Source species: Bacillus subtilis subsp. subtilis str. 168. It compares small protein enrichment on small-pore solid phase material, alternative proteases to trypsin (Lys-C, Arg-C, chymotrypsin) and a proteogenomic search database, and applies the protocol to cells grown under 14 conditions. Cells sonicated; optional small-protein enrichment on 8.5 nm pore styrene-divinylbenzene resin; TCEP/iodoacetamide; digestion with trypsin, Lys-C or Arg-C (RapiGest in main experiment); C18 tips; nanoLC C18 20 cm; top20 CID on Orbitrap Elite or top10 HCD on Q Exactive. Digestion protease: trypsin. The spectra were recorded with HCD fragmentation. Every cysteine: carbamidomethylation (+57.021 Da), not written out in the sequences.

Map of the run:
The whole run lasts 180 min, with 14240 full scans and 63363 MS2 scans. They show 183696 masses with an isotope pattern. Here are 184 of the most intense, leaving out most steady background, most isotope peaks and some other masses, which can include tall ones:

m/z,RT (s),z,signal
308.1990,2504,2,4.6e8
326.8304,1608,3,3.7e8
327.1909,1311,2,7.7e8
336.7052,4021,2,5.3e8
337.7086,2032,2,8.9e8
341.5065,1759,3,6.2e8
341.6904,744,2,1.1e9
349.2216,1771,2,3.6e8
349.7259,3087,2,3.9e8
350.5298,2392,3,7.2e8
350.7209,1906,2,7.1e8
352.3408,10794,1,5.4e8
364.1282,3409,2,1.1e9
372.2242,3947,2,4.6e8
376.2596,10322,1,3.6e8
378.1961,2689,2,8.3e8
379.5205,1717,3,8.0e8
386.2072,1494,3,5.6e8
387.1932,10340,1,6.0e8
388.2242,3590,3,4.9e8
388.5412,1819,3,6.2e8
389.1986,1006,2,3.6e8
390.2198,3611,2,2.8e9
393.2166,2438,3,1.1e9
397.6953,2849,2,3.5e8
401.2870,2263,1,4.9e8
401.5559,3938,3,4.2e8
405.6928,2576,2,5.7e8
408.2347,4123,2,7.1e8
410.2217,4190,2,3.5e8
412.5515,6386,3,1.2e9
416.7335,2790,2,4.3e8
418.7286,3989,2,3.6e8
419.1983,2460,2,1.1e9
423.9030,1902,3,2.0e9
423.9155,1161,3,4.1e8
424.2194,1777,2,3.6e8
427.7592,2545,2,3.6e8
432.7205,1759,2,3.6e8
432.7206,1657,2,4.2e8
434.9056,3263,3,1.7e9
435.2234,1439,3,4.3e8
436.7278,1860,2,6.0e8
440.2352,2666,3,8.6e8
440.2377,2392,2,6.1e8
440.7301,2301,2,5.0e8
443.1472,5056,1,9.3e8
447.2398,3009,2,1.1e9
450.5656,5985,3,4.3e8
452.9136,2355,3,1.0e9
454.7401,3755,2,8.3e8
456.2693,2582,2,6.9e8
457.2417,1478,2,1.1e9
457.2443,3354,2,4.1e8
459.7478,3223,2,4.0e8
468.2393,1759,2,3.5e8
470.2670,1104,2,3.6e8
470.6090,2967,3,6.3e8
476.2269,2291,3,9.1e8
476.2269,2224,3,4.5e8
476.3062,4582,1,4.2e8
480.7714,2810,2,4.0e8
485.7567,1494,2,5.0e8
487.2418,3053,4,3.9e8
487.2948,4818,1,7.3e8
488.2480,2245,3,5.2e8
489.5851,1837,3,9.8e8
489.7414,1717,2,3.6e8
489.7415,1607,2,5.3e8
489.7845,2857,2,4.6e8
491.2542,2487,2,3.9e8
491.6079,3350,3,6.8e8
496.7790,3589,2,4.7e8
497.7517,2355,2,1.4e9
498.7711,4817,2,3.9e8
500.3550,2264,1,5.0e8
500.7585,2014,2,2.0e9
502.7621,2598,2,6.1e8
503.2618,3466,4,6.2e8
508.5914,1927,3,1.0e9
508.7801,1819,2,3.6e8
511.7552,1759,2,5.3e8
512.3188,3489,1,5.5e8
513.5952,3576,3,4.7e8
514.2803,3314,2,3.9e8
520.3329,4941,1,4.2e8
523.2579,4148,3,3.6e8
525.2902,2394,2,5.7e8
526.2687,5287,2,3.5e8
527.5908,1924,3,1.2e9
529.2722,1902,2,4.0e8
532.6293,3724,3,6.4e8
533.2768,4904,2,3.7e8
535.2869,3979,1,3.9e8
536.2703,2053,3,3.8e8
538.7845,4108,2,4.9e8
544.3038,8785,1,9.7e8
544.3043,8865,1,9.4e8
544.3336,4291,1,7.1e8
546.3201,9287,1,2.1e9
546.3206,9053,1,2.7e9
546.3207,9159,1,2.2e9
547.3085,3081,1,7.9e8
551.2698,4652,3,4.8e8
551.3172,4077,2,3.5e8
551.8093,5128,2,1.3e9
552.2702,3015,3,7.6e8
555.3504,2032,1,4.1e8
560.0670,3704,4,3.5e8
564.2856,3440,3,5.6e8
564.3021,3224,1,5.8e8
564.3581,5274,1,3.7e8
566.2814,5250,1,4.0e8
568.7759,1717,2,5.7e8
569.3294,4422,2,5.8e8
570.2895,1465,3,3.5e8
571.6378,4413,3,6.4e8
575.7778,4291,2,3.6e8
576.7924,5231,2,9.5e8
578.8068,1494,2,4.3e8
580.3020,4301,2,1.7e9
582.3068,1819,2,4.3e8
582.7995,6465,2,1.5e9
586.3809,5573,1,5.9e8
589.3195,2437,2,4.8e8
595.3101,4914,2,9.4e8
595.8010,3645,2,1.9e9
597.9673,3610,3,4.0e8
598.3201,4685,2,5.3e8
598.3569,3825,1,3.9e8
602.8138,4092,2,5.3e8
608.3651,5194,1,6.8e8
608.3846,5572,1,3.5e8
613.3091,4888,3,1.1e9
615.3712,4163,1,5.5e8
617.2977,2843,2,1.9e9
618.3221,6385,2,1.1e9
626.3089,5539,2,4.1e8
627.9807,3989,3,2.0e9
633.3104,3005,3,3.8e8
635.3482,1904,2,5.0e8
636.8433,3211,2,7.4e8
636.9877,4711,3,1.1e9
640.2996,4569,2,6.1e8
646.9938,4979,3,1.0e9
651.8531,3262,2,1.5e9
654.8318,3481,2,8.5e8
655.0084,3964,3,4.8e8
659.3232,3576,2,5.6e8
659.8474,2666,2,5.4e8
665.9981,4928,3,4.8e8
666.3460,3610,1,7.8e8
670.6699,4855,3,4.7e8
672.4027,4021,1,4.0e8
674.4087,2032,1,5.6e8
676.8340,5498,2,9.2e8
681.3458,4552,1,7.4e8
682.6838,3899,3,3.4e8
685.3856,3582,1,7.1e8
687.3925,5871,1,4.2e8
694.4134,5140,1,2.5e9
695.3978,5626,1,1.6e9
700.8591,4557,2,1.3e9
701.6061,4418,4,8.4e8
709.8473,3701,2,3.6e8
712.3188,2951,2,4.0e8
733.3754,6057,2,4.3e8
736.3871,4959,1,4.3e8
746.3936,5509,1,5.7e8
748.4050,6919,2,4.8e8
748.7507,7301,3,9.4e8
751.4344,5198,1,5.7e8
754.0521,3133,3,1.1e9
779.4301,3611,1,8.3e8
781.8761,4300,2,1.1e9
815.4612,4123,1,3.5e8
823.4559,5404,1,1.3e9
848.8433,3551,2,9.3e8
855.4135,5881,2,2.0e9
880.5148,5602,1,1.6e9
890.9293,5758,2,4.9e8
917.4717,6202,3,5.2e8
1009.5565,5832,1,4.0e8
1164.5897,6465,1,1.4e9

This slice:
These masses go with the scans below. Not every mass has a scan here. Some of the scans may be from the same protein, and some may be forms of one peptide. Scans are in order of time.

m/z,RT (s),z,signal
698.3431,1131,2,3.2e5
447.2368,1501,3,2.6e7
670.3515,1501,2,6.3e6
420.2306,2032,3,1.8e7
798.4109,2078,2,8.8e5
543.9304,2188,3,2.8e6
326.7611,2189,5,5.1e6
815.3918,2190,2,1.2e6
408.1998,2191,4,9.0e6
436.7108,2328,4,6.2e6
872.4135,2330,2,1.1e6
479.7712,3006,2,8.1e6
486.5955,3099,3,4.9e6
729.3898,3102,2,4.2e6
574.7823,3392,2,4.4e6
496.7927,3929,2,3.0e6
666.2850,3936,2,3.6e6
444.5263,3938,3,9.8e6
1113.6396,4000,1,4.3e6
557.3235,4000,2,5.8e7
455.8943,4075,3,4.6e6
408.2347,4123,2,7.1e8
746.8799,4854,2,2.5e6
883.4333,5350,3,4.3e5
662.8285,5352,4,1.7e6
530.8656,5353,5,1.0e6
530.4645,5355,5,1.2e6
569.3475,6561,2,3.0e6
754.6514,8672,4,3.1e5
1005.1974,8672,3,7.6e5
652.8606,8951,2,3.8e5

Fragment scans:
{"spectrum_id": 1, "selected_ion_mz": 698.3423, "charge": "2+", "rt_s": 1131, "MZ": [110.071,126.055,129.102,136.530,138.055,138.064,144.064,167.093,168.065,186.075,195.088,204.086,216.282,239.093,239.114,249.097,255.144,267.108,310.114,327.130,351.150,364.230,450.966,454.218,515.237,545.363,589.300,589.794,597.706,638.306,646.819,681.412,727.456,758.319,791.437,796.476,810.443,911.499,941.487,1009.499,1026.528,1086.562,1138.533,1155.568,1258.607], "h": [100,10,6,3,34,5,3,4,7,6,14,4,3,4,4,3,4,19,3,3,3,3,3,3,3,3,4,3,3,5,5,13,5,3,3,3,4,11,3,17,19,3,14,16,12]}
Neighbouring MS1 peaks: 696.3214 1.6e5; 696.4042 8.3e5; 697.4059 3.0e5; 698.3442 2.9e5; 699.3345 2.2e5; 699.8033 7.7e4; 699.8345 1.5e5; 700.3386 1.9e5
Fragment matches: imm H = 110.071 | y1-H2O = 129.102 | a2 = 167.093 | b2 = 195.088 | b3 = 310.114 | y6 = 681.412 | y7 = 810.443 | y9 = 1086.562 | y11 = 1258.607
Call: HGDFEEHGARIK
P(correct): 0.80
Also possible: something else (0.20)

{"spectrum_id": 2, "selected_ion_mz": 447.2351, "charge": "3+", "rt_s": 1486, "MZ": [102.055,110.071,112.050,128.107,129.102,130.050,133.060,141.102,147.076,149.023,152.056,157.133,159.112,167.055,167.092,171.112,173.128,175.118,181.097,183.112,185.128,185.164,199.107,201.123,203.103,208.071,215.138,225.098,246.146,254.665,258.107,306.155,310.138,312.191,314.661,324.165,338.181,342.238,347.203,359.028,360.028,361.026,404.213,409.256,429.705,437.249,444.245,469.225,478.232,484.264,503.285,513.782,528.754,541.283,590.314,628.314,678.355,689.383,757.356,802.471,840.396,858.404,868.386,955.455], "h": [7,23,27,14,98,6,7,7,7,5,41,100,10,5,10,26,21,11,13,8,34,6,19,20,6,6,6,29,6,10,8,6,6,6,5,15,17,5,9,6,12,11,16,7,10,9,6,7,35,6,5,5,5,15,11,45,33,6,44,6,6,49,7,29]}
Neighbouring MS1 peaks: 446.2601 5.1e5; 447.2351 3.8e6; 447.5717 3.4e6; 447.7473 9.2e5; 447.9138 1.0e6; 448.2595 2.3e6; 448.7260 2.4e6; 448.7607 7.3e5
Fragment matches: imm E = 102.055 | imm H = 110.071 | a2 = 157.133 | int TP-CO = 171.112 | int VT-CO = 173.128 | y1 = 175.118 | int TP-H2O = 181.097 | int VT-H2O = 183.112 | b2 = 185.128 | int TP = 199.107 | int VT = 201.123 | y6++ = 314.661 | y3 = 347.203 | y8++ = 429.705 | y9-H2O++ = 469.225 | y9++ = 478.232 | y4 = 484.264 | y10++ = 528.754 | y5 = 541.283 | y6 = 628.314 | y7 = 757.356 | y8-H2O = 840.396 | y8 = 858.404 | y9 = 955.455
Call: AIVTPTESGHTAR
P(correct): 0.99
Also possible: none in contention

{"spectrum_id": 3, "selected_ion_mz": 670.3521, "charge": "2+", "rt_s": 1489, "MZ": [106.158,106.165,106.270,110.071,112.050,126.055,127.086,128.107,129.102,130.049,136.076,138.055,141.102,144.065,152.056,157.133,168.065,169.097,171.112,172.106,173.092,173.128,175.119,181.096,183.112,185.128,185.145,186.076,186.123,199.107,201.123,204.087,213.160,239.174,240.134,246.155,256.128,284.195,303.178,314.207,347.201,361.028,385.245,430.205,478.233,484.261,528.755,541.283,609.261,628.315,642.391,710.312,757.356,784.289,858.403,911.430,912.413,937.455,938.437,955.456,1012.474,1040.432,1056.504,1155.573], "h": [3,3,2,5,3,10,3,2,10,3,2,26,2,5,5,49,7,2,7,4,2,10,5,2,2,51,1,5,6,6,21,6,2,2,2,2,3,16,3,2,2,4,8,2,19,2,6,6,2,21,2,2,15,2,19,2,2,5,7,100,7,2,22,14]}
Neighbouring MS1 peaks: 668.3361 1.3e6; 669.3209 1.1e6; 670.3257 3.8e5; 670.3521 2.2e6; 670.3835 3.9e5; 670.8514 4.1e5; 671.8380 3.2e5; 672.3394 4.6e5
Same neutral mass as scan 2, at another charge and at about the same time. The peaks in common include scan 2's y4, y5, y6, y7, y8, y9, y9++ and y10++.
Fragment matches: imm H = 110.071 | a2 = 157.133 | int TP-CO = 171.112 | int TA = 173.092 | int VT-CO = 173.128 | y1 = 175.119 | int TP-H2O = 181.096 | int VT-H2O = 183.112 | b2 = 185.128 | int TP = 199.107 | int VT = 201.123 | int IV = 213.160 | y2 = 246.155 | b3 = 284.195 | int IVT = 314.207 | y3 = 347.201 | b4 = 385.245 | y9++ = 478.233 | y4 = 484.261 | y10++ = 528.755 | y5 = 541.283 | int PTESGH = 609.261 | y6 = 628.315 | y7 = 757.356 | y8 = 858.403 | y9-NH3 = 938.437 | y9 = 955.456 | y10 = 1056.504 | y11 = 1155.573
Call: AIVTPTESGHTAR
P(correct): 0.99
Also possible: none in contention

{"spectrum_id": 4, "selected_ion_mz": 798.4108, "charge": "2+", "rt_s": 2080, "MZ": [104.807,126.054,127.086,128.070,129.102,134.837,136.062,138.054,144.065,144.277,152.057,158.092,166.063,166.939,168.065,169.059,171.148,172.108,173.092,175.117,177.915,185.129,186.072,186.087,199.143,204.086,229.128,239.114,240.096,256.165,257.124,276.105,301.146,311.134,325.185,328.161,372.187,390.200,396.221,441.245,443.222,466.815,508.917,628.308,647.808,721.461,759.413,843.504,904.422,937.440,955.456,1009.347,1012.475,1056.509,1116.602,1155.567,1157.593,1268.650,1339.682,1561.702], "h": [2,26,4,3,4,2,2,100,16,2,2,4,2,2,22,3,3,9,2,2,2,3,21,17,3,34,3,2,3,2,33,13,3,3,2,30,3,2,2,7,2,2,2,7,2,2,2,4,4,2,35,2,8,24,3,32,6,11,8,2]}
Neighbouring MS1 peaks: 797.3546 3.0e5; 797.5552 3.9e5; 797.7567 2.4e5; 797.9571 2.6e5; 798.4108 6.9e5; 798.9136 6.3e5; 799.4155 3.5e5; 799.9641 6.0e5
Relative to scan 3, the neutral mass is about 256.12 Da heavier. The peaks in common include scan 3's y1, y6, y9, y10 and y11. Shifted by that mass: that scan's b2 to 441.245 (b5 here).
Fragment matches: a2 = 158.092 | b2-NH3 = 169.059 | int TA = 173.092 | y1 = 175.117 | int AI = 185.129 | b2 = 186.087 | a3 = 229.128 | b3-H2O = 239.114 | b3-NH3 = 240.096 | int AAI = 256.165 | b3 = 257.124 | b4-NH3 = 311.134 | b4 = 328.161 | b5 = 441.245 | y6 = 628.308 | y9-H2O = 937.440 | y9 = 955.456 | y10 = 1056.509 | y11 = 1155.567 | y12 = 1268.650 | y13 = 1339.682
Call: NAAAIVTPTESGHTAR
P(correct): 0.99
Also possible: none in contention

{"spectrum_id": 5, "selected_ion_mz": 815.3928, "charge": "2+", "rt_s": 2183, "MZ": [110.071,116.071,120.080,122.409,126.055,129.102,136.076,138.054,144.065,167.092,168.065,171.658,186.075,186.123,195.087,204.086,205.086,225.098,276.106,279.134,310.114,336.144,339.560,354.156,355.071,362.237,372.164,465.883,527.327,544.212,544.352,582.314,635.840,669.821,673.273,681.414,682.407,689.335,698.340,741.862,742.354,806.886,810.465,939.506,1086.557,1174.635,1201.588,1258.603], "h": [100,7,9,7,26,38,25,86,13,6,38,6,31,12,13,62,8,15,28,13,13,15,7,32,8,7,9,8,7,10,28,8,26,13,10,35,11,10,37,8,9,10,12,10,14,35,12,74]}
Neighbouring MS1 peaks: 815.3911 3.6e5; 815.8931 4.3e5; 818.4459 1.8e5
Fragment matches: imm H = 110.071 | imm F = 120.080 | y1-H2O = 129.102 | int HG-CO = 167.092 | int HG = 195.087 | int SH = 225.098 | int HGD = 310.114 | b3-H2O = 354.156 | b3 = 372.164 | y5-NH3 = 527.327 | b5 = 544.212 | y5 = 544.352 | b6-H2O = 673.273 | y6 = 681.414 | y12-H2O++ = 689.335 | y12++ = 698.340 | y13++ = 741.862 | prec-NH3++ = 806.886 | y7 = 810.465 | y8 = 939.506 | y9 = 1086.557 | y10 = 1201.588 | y11 = 1258.603
Call: FSHGDFEEHGARIK
P(correct): 0.99
Also possible: none in contention

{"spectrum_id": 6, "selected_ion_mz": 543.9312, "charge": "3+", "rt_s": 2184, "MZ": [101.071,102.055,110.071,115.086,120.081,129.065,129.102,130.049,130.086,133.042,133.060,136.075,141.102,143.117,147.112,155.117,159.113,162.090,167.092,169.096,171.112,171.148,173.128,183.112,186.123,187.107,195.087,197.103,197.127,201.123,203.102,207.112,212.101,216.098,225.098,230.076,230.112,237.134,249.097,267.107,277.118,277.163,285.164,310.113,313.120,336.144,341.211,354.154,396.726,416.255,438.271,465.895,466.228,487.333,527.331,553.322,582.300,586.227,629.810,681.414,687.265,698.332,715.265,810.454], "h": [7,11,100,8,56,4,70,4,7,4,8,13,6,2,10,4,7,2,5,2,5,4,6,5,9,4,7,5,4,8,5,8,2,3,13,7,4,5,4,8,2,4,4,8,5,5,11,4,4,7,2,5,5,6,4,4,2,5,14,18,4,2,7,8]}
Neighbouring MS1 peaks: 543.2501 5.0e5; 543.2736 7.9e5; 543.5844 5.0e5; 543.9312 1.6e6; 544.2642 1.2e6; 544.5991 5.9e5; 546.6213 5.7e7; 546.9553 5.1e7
Fragment matches: int GA-CO = 101.071 | imm E = 102.055 | imm H = 110.071 | imm F = 120.081 | int GA = 129.065 | y1-H2O = 129.102 | y1-NH3 = 130.086 | y1 = 147.112 | int HG-CO = 167.092 | int HG = 195.087 | int SH-CO = 197.103 | a2 = 207.112 | int SH = 225.098 | int EH-H2O = 249.097 | int EH = 267.107 | int FE = 277.118 | int GAR = 285.164 | int HGD = 310.113 | y6++ = 341.211 | b3-H2O = 354.154 | y7-H2O++ = 396.726 | y12+++ = 465.895 | y12+++ M+1 = 466.228 | y4 = 487.333 | y5-NH3 = 527.331 | y11++ = 629.810 | y6 = 681.414 | y7 = 810.454
Call: FSHGDFEEHGARIK
P(correct): 0.90
Also possible: none in contention

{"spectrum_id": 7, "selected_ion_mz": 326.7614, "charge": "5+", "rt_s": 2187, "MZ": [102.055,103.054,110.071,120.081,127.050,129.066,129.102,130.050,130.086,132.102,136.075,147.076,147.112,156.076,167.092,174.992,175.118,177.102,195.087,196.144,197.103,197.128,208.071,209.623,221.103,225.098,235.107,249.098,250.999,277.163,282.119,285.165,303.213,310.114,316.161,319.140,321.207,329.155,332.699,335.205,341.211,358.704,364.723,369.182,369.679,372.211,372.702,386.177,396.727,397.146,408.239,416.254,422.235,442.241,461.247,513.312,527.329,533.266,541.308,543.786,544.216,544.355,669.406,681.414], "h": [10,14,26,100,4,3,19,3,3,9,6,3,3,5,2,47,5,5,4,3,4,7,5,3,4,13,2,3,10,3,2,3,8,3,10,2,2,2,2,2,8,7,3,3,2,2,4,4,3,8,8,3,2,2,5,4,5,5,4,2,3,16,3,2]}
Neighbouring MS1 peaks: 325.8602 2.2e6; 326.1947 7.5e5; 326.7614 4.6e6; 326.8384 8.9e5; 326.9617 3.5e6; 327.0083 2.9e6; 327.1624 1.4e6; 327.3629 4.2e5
Same neutral mass as scan 5, at another charge and at about the same time. Shared peaks include scan 5's b5, y5 and y6.
Fragment matches: imm E = 102.055 | imm H = 110.071 | imm F = 120.081 | y1-H2O = 129.102 | y1-NH3 = 130.086 | y1 = 147.112 | b2 = 235.107 | int SHG = 282.119 | int GAR = 285.165 | int HGD = 310.114 | y6-NH3++ = 332.699 | y6++ = 341.211 | y7-H2O++ = 396.727 | int SHGD = 397.146 | y8-H2O++ = 461.247 | y5-NH3 = 527.329 | y9++ = 543.786 | b5 = 544.216 | y5 = 544.355 | y6 = 681.414
Call: FSHGDFEEHGARIK
P(correct): 0.75
Also possible: something else (0.25)

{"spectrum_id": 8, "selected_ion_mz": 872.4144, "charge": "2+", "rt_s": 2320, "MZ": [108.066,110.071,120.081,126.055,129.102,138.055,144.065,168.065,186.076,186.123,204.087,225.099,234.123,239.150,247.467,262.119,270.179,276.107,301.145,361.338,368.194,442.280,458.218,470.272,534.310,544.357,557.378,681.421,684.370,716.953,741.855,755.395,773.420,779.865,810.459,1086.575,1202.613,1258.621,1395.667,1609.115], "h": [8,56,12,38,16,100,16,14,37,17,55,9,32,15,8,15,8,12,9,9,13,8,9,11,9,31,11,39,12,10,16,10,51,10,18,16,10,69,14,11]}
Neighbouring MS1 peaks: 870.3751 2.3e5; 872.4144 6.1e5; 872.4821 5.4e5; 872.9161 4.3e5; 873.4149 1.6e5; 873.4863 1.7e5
Relative to scan 5, the neutral mass is about 114.04 Da heavier. Recurring here: that scan's y5, y6, y7, y9, y11 and y13++.
Fragment matches: imm H = 110.071 | imm F = 120.081 | y1-H2O = 129.102 | a2 = 234.123 | b2 = 262.119 | y5 = 544.357 | y6 = 681.421 | y13++ = 741.855 | y7 = 810.459 | y9 = 1086.575 | y11 = 1258.621 | y12 = 1395.667
Call: NFSHGDFEEHGARIK
P(correct): 0.99
Also possible: none in contention

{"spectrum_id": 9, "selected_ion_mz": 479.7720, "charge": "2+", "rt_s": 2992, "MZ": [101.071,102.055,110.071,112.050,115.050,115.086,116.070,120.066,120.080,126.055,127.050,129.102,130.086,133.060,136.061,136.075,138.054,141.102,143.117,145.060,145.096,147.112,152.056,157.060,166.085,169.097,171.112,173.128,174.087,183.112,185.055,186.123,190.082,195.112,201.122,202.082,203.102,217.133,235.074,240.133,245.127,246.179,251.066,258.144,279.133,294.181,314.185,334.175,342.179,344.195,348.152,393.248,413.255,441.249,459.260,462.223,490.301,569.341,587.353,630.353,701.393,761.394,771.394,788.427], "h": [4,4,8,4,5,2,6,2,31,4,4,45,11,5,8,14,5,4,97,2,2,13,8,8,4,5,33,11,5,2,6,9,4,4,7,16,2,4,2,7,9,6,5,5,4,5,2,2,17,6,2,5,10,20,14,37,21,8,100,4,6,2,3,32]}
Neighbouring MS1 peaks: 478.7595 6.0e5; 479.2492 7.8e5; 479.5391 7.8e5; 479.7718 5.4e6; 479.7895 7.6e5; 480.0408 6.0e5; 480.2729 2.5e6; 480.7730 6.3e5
Fragment matches: imm F = 120.080 | y1-H2O = 129.102 | y1-NH3 = 130.086 | a2 = 143.117 | y1 = 147.112 | b2 = 171.112 | int SN-CO = 174.087 | int PP = 195.112 | int SN = 202.082 | int PF-CO = 217.133 | b3-H2O = 240.133 | int PF = 245.127 | y2 = 246.179 | b3 = 258.144 | y5++ = 294.181 | int PPF = 342.179 | int PFV = 344.195 | y3 = 393.248 | int PPFV = 441.249 | y4 = 490.301 | y5 = 587.353 | y6 = 701.393 | y7-NH3 = 771.394 | y7 = 788.427
Call: AVSNPPFVK
P(correct): 0.99
Also possible: none in contention

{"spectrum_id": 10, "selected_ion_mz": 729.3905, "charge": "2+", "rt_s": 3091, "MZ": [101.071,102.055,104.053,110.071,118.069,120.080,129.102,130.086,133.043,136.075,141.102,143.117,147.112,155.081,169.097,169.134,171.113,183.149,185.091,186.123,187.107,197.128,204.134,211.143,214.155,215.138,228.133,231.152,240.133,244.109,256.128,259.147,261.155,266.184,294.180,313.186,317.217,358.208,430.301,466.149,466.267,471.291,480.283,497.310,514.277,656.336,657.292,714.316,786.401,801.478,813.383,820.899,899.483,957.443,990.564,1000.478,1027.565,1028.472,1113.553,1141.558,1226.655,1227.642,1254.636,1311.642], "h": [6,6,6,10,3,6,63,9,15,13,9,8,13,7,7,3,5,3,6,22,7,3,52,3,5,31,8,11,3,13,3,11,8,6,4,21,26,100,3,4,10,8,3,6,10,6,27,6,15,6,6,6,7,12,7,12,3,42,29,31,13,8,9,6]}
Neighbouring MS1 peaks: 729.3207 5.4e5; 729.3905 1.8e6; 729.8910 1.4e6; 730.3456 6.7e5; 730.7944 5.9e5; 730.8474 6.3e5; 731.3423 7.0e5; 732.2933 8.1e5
Fragment matches: imm E = 102.055 | y1-H2O = 129.102 | y1-NH3 = 130.086 | y1 = 147.112 | y2-H2O = 186.123 | y2-NH3 = 187.107 | y2 = 204.134 | y3 = 317.217 | y4 = 430.301 | b14++ = 656.336 | b6 = 657.292 | b7 = 714.316 | y9 = 801.478 | b8 = 813.383 | y10-NH3 = 899.483 | b10 = 957.443 | a11 = 1000.478 | b11 = 1028.472 | b12 = 1141.558 | b13 = 1254.636
Call: ARNEADGVSGAIIGK
P(correct): 0.99
Also possible: none in contention

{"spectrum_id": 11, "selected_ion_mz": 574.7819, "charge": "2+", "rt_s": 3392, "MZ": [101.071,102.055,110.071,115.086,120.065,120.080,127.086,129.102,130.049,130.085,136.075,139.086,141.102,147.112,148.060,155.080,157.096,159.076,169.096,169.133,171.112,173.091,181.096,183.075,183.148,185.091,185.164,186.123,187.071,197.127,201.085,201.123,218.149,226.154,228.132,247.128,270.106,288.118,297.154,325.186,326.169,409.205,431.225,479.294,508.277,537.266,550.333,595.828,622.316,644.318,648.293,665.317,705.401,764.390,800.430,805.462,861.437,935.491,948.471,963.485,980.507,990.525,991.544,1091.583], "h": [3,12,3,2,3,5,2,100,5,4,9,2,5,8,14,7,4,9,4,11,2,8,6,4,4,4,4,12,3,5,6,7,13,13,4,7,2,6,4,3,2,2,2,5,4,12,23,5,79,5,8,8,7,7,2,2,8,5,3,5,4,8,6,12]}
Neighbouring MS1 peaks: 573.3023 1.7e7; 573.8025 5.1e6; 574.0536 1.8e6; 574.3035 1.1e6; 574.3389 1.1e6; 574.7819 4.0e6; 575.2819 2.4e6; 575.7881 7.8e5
Fragment matches: imm Q = 101.071 | a1 = 102.055 | imm F = 120.080 | y1-H2O = 129.102 | y1-NH3 = 130.085 | y1 = 147.112 | a2 = 173.091 | b2-H2O = 183.075 | b2 = 201.085 | y2-NH3 = 201.123 | y2 = 218.149 | b3-H2O = 270.106 | b3 = 288.118 | int PVQ = 325.186 | y8++ = 431.225 | y5 = 537.266 | y6-NH3 = 648.293 | y6 = 665.317 | y7 = 764.390 | y8 = 861.437 | y9 = 948.471
Call: EASPVQGFDAK
P(correct): 0.99
Also possible: none in contention

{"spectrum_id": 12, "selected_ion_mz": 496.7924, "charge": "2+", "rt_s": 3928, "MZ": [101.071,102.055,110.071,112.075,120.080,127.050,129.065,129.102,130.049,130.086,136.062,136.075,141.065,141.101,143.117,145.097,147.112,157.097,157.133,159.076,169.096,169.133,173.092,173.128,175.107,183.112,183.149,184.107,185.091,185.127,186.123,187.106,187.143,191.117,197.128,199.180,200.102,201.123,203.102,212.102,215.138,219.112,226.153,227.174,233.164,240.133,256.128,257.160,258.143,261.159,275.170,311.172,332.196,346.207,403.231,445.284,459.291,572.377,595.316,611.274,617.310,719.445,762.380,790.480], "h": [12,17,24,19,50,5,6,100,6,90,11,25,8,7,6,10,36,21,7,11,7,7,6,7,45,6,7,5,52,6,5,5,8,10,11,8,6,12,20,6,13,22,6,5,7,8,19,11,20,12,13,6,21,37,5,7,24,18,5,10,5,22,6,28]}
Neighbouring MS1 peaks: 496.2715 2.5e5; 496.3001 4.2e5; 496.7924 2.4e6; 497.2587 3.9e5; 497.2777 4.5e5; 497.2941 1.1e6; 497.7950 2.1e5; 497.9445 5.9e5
Fragment matches: imm Q = 101.071 | imm F = 120.080 | y1-H2O = 129.102 | y1-NH3 = 130.086 | int TA-CO = 145.097 | y1 = 147.112 | int IA-CO = 157.133 | int TA = 173.092 | a2 = 175.107 | b2-H2O = 185.091 | int IA = 185.127 | int AF-CO = 191.117 | int LI-CO = 199.180 | int AQ = 200.102 | b2 = 203.102 | int AF = 219.112 | int LI = 227.174 | int FL-CO = 233.164 | b3-H2O = 256.128 | y2-H2O = 257.160 | y2-NH3 = 258.143 | int FL = 261.159 | y2 = 275.170 | int AFL = 332.196 | y3 = 346.207 | y4 = 459.291 | y5 = 572.377 | y6 = 719.445 | y7 = 790.480
Call: TTAFLIAQK
P(correct): 0.99
Also possible: none in contention

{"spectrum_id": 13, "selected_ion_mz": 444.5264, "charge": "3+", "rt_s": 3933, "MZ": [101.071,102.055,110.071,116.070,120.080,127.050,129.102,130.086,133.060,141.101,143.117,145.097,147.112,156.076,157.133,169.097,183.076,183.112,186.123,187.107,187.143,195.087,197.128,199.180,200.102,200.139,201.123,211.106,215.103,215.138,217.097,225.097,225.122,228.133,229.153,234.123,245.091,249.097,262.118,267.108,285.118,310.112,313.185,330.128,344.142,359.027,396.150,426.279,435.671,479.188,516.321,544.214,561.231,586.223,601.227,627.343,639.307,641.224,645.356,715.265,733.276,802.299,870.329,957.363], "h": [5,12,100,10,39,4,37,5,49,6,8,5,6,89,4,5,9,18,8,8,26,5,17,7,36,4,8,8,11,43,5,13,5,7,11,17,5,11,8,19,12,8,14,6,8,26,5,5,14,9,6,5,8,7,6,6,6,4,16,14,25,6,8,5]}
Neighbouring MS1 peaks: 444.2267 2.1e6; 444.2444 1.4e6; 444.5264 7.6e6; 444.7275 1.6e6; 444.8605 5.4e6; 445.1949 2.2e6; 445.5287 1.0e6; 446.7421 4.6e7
Fragment matches: imm E = 102.055 | imm H = 110.071 | imm F = 120.080 | y1 = 156.076 | int HG = 195.087 | a2 = 200.139 | b2-NH3 = 211.106 | int SH = 225.097 | b2 = 228.133 | int NF-CO = 234.123 | int NF = 262.118 | y2-H2O = 267.108 | y2 = 285.118 | int HGD = 310.112 | y3-H2O = 396.150 | y7++ = 435.671 | y8++ = 479.188 | y4 = 561.231 | y10-NH3++ = 601.227 | y6-H2O = 715.265 | y6 = 733.276 | y7 = 870.329 | y8 = 957.363
Call: LNFSHGDFEEH
P(correct): 0.99
Also possible: none in contention

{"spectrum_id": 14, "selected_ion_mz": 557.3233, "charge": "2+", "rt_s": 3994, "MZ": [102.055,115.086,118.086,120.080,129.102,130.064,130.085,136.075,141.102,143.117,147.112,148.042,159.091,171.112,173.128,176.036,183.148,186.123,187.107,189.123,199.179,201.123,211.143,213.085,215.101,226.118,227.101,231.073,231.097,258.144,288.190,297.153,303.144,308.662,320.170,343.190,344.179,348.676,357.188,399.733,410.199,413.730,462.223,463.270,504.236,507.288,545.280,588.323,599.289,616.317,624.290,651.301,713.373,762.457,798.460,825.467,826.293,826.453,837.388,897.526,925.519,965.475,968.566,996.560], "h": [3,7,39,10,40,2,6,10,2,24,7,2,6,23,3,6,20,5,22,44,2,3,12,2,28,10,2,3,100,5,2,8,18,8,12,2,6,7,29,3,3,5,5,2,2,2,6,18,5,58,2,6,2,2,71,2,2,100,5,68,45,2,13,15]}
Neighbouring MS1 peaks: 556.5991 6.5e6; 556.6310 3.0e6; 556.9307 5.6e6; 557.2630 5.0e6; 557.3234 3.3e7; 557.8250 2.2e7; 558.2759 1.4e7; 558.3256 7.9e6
Fragment matches: y1 = 118.086 | imm Y = 136.075 | y2-H2O = 171.112 | int PI-CO = 183.148 | y2 = 189.123 | int PI = 211.143 | int PQ = 226.118 | y3 = 288.190 | int PQA = 297.153 | b2-NH3 = 303.144 | b5++ = 308.662 | b2 = 320.170 | b6-NH3++ = 348.676 | b6++ = 357.188 | b7++ = 413.730 | int PQAPI = 507.288 | b4 = 545.280 | a5 = 588.323 | b5-NH3 = 599.289 | b5 = 616.317 | b6 = 713.373 | a7 = 798.460 | b7 = 826.453 | a8 = 897.526 | b8 = 925.519 | a9 = 968.566 | b9 = 996.560
Call: YRPQAPIVAV
P(correct): 0.99
Also possible: none in contention

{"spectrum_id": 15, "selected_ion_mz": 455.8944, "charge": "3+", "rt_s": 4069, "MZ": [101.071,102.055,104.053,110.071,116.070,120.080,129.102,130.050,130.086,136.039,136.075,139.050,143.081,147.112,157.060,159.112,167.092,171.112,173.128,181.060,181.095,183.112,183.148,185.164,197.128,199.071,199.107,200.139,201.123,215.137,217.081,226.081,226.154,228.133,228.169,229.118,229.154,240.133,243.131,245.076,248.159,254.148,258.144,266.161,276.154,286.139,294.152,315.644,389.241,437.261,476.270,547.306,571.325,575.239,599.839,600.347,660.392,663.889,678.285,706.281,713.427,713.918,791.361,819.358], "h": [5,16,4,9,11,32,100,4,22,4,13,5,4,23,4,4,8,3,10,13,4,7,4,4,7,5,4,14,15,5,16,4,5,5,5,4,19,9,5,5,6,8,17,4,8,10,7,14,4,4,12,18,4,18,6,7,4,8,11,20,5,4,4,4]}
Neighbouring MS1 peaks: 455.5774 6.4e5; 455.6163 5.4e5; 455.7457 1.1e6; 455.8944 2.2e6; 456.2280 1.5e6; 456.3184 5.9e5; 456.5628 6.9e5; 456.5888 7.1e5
Fragment matches: imm E = 102.055 | imm M = 104.053 | y1-H2O = 129.102 | y1-NH3 = 130.086 | y1 = 147.112 | y2-H2O = 258.144 | y2 = 276.154 | y3 = 389.241 | y4 = 476.270 | y5 = 547.306 | b5 = 575.239 | y6 = 660.392 | a6 = 678.285 | b6 = 706.281 | b7 = 819.358
Call: STDRDMIASLEK
P(correct): 0.99
Also possible: none in contention

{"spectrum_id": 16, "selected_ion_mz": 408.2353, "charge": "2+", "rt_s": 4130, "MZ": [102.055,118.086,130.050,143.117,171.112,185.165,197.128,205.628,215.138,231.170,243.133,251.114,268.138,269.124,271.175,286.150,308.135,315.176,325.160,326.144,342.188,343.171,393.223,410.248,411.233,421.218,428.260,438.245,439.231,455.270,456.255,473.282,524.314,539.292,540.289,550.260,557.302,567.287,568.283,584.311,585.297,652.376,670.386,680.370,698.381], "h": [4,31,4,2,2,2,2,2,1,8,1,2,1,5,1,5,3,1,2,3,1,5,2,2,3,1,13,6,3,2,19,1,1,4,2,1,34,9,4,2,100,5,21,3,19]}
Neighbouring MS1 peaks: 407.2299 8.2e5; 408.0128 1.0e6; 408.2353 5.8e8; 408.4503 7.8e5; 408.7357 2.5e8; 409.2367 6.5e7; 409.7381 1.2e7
Fragment matches: a1 = 102.055 | y1 = 118.086 | y2 = 231.170 | b2-H2O = 268.138 | b2-NH3 = 269.124 | b2 = 286.150 | int RIDA = 456.255 | a5 = 557.302 | b5-H2O = 567.287 | b5 = 585.297 | a6 = 670.386 | b6-H2O = 680.370 | b6 = 698.381
Call: ERIDAIV
P(correct): 0.80
Also possible: something else (0.20)

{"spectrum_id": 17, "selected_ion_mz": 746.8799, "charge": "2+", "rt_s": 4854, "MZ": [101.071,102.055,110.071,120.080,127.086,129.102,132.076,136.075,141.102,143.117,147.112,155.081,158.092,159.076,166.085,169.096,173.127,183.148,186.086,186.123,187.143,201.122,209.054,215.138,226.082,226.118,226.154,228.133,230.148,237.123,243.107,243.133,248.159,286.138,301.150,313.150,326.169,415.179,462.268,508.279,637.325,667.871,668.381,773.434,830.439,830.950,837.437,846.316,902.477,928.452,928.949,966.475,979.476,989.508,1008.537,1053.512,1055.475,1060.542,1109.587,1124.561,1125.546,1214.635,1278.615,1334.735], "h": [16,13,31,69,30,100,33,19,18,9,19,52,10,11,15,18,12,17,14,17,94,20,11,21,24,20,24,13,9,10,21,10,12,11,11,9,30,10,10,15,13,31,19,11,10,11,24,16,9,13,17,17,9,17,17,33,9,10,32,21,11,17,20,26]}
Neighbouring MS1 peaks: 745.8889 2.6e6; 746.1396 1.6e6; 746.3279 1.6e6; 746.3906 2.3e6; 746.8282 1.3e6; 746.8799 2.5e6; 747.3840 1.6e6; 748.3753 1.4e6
Fragment matches: imm E = 102.055 | y1-H2O = 129.102 | y1 = 147.112 | a2 = 187.143 | b2 = 215.138 | int GPA = 226.118 | y2-H2O = 230.148 | y2 = 248.159 | int GPAS = 313.150 | y4 = 508.279 | y5 = 637.325 | y7-CH4SO = 773.434 | y7 = 837.437 | y8-CH4SO = 902.477 | y8 = 966.475 | y9-CH4SO = 989.508 | y9 = 1053.512 | y10-CH4SO = 1060.542 | y10 = 1124.561 | y12 = 1278.615
Call: TIGPASESIEM[Oxidation]LTK
P(correct): 0.99
Also possible: none in contention

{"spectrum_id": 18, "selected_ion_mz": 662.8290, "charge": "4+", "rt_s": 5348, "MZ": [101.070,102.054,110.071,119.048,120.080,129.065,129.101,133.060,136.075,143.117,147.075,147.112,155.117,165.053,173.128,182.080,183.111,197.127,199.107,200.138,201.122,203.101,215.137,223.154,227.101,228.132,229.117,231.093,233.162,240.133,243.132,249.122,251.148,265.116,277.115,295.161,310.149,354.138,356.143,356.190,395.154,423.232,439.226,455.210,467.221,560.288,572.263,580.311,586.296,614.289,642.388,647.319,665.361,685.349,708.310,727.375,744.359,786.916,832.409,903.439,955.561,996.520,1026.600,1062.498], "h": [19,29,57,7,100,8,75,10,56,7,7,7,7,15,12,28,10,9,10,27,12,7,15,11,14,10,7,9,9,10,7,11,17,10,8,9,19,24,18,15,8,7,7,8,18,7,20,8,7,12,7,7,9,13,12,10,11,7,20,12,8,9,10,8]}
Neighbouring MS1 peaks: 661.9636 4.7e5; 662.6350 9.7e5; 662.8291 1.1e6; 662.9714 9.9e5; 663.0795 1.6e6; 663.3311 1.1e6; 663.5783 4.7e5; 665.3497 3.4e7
Fragment matches: imm E = 102.054 | imm H = 110.071 | imm F = 120.080 | y2-H2O = 201.122 | b3 = 310.149 | int SEH = 354.138 | int PEE = 356.143 | y3 = 356.190 | b4 = 423.232 | int PEEV = 455.210 | y4-H2O = 467.221 | b5 = 560.288 | y5 = 572.263 | b6 = 647.319 | y6 = 685.349 | b14++ = 744.359 | b8 = 832.409 | b9 = 903.439 | y9 = 1062.498
Call: TAHLHSANAKTPEEVTEFLSEHIS
P(correct): 0.90
Also possible: none in contention

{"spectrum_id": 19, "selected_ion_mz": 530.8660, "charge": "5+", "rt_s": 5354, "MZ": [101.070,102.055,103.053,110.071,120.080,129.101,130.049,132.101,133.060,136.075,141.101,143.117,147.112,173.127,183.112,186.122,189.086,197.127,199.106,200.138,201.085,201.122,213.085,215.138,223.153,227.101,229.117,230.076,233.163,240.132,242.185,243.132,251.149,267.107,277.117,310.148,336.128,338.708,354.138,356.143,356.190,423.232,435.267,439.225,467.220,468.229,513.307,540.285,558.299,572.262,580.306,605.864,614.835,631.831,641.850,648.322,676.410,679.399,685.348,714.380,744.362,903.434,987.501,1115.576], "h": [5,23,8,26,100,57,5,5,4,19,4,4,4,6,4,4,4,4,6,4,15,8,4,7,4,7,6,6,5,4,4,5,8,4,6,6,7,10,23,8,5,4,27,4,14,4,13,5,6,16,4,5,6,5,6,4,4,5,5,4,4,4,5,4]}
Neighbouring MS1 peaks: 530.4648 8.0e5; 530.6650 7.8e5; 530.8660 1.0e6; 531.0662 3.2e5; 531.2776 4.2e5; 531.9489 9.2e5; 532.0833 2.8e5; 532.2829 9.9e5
Fragment matches: imm E = 102.055 | imm H = 110.071 | imm F = 120.080 | y2-H2O = 201.122 | b3 = 310.148 | int SEH-H2O = 336.128 | int SEH = 354.138 | int PEE = 356.143 | y3 = 356.190 | b4 = 423.232 | y4-H2O = 467.220 | y5 = 572.262 | y6 = 685.348 | b14++ = 744.362 | b9 = 903.434
Call: TAHLHSANAKTPEEVTEFLSEHIS at M+2
P(correct): 0.90
Also possible: none in contention

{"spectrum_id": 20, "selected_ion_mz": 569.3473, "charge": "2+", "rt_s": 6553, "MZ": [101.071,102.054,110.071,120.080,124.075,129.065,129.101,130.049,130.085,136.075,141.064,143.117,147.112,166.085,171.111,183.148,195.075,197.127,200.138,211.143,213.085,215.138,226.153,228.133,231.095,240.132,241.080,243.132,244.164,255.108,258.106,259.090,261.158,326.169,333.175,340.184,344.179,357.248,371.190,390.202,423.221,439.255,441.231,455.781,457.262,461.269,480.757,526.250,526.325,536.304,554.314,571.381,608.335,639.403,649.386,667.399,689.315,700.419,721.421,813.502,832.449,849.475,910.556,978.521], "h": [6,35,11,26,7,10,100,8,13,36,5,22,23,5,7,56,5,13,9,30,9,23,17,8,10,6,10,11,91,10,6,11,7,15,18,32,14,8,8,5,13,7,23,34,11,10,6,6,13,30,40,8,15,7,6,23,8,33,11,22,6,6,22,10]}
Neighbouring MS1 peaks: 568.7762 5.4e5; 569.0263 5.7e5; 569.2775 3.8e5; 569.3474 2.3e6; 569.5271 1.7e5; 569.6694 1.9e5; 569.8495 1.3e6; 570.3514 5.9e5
Fragment matches: imm E = 102.054 | y1-H2O = 129.101 | y1-NH3 = 130.085 | y1 = 147.112 | a3 = 200.138 | y2-H2O = 226.153 | b3 = 228.133 | y2 = 244.164 | int LET-H2O = 326.169 | int PLE = 340.184 | int LET = 344.179 | y3 = 357.248 | int PLET = 441.231 | y8++ = 455.781 | int LETL = 457.262 | int PLETL = 554.314 | y5 = 571.381 | int PLETLI = 667.399 | y6 = 700.419 | y7 = 813.502 | y8 = 910.556
Call: GGIPLETLIPK
P(correct): 0.99
Also possible: none in contention

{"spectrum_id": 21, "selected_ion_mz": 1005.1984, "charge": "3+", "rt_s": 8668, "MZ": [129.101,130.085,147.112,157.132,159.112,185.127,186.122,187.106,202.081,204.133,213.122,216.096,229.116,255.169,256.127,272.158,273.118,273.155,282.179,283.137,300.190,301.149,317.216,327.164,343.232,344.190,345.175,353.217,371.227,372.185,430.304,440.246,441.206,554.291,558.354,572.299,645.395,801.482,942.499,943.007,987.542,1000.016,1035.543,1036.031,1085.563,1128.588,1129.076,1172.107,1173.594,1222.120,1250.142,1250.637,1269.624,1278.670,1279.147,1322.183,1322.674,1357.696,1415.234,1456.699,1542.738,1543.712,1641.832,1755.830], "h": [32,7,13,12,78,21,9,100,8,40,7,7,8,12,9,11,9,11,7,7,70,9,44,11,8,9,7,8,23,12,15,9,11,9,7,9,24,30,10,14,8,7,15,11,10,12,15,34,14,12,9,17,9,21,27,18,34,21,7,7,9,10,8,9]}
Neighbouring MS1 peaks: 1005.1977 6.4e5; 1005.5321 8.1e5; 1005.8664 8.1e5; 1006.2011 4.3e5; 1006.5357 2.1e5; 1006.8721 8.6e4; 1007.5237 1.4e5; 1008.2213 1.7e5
Relative to scan 10, the neutral mass is about 1555.81 Da heavier. Recurring here: that scan's y1, y2, y3, y4 and y9.
Fragment matches: y1-H2O = 129.101 | y1-NH3 = 130.085 | y1 = 147.112 | int IA-CO = 157.132 | y3++ = 159.112 | int IA = 185.127 | y2-H2O = 186.122 | b2 = 187.106 | int SGG = 202.081 | y2 = 204.133 | int ASG = 216.096 | int DL = 229.116 | int IAS = 272.158 | int ASGG = 273.118 | b3-H2O = 282.179 | b3 = 300.190 | int SGGV = 301.149 | y3 = 317.216 | a4 = 343.232 | int SSVA = 345.175 | b4-H2O = 353.217 | b4 = 371.227 | y4 = 430.304 | b5-H2O = 440.246 | b7-H2O = 554.291 | y6 = 558.354 | b7 = 572.299 | y7 = 645.395 | y9 = 801.482 | y19++ = 942.499 | y19++ M+1 = 943.007 | y11 = 987.542 | y20++ = 1000.016 | y21++ = 1035.543 | y23++ = 1128.588 | y24++ = 1172.107 | y26++ = 1250.142 | y26++ M+1 = 1250.637 | y27++ = 1278.670 | y28++ = 1322.183 | y28++ M+1 = 1322.674 | y29++ = 1357.696
Call: SVIASGGVSSVADLEALARNEADGVSGAIIGK
P(correct): 0.99
Also possible: none in contention

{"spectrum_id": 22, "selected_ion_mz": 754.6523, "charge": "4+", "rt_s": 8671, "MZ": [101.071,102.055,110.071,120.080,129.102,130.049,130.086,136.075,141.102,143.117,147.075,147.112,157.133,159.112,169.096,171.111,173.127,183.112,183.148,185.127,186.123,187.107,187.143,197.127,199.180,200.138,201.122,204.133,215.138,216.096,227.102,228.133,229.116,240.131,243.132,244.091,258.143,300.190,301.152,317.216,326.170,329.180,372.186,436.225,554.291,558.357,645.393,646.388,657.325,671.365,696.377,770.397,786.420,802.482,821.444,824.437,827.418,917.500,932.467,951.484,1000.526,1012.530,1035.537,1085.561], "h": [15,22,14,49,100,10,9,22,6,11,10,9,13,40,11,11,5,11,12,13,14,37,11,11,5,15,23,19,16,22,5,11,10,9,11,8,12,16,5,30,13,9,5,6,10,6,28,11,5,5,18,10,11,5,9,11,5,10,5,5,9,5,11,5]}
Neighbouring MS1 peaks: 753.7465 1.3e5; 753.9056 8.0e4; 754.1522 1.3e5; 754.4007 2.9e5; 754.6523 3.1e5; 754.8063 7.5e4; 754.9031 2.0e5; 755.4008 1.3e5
Fragment matches: imm E = 102.055 | y1-H2O = 129.102 | y1-NH3 = 130.086 | y1 = 147.112 | y3++ = 159.112 | b2-H2O = 169.096 | y2-H2O = 186.123 | b2 = 187.107 | y2 = 204.133 | int ASG = 216.096 | int SVA-H2O = 240.131 | int ADG = 244.091 | int SVA = 258.143 | b3 = 300.190 | y3 = 317.216 | int IASG = 329.180 | b7-H2O = 554.291 | y6 = 558.357 | y7 = 645.393 | b8 = 671.365 | y17++ = 821.444 | b10-H2O = 827.418 | y21++ = 1035.537
Call: SVIASGGVSSVADLEALARNEADGVSGAIIGK at M+2
P(correct): 0.90
Also possible: none in contention

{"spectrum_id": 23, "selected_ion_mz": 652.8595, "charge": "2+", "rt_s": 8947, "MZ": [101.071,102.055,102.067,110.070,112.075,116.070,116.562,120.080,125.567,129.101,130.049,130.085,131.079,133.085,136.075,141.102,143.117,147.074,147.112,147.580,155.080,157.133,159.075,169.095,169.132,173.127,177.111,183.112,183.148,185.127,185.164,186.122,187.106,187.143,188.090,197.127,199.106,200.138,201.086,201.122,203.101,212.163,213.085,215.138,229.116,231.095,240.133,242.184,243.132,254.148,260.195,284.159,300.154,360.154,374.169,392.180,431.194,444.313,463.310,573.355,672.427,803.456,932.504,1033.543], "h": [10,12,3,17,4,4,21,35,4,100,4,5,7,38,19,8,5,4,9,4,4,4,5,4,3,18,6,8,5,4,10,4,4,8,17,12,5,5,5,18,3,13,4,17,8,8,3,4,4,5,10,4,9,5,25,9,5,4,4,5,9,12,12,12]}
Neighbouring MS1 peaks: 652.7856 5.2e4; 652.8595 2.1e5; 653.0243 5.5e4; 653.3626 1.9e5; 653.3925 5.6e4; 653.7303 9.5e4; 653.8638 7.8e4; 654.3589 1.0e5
Fragment matches: imm E = 102.055 | y1-H2O = 129.101 | y1-NH3 = 130.085 | a2 = 131.079 | y1 = 147.112 | b2 = 159.075 | y2-H2O = 242.184 | b3-H2O = 254.148 | y2 = 260.195 | y4 = 444.313 | y5 = 573.355 | y6 = 672.427 | y7 = 803.456 | y8 = 932.504 | y9 = 1033.543
Call: ASLTEMVEAILK
P(correct): 0.90
Also possible: none in contention

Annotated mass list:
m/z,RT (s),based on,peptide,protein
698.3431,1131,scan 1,HGDFEEHGARIK (uncertain),"pyk, if the peptide is right"
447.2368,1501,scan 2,AIVTPTESGHTAR,pyk
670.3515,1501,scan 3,AIVTPTESGHTAR,pyk
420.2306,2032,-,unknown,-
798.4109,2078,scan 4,NAAAIVTPTESGHTAR,pyk
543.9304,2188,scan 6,FSHGDFEEHGARIK,pyk
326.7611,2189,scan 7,FSHGDFEEHGARIK (uncertain),"pyk, if the peptide is right"
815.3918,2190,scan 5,FSHGDFEEHGARIK,pyk
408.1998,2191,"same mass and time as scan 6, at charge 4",FSHGDFEEHGARIK,pyk
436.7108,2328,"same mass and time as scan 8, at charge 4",NFSHGDFEEHGARIK,pyk
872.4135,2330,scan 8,NFSHGDFEEHGARIK,pyk
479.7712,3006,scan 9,AVSNPPFVK,hisA
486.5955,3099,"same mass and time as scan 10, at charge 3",ARNEADGVSGAIIGK,hisA
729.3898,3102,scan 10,ARNEADGVSGAIIGK,hisA
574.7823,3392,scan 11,EASPVQGFDAK,mdh
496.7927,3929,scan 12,TTAFLIAQK,mdh
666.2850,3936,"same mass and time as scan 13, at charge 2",LNFSHGDFEEH,pyk
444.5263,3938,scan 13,LNFSHGDFEEH,pyk
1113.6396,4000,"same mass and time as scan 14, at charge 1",YRPQAPIVAV,pyk
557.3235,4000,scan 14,YRPQAPIVAV,pyk
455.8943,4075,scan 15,STDRDMIASLEK,pyk
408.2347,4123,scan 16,ERIDAIV (uncertain),"mdh, if the peptide is right"
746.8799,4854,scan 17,TIGPASESIEM[Oxidation]LTK,pyk
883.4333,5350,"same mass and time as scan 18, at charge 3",TAHLHSANAKTPEEVTEFLSEHIS,ydbP
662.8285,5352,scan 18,TAHLHSANAKTPEEVTEFLSEHIS,ydbP
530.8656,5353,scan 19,TAHLHSANAKTPEEVTEFLSEHIS at M+2,ydbP
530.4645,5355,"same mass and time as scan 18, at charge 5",TAHLHSANAKTPEEVTEFLSEHIS,ydbP
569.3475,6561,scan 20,GGIPLETLIPK,mdh
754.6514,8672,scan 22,SVIASGGVSSVADLEALARNEADGVSGAIIGK at M+2,hisA
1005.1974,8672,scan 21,SVIASGGVSSVADLEALARNEADGVSGAIIGK,hisA
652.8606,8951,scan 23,ASLTEMVEAILK,mdh

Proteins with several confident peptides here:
- Scans 2, 3, 4, 5, 6, 8, 13, 14, 15 and 17: 8 peptides of Pyruvate kinase (pyk, P80885). These scans cover residues 9-22, 33-48, 372-387, 392-401 and 514-525 of its 585 residues. Scans 1 and 7 may belong here too.
- Scans 9, 10, 21 and 22: 3 peptides of 1-(5-phosphoribosyl)-5-[(5-phosphoribosylamino)methylideneamino] imidazole-4-carboxamide isomerase (hisA, O35006). These scans cover residues 109-117 and 195-226 of its 245 residues.
- Scans 11, 12, 20 and 23: 4 peptides of Malate dehydrogenase (mdh, P49814). These scans cover residues 19-27, 53-63, 194-204 and 236-247 of its 312 residues. Scan 16 may belong here too.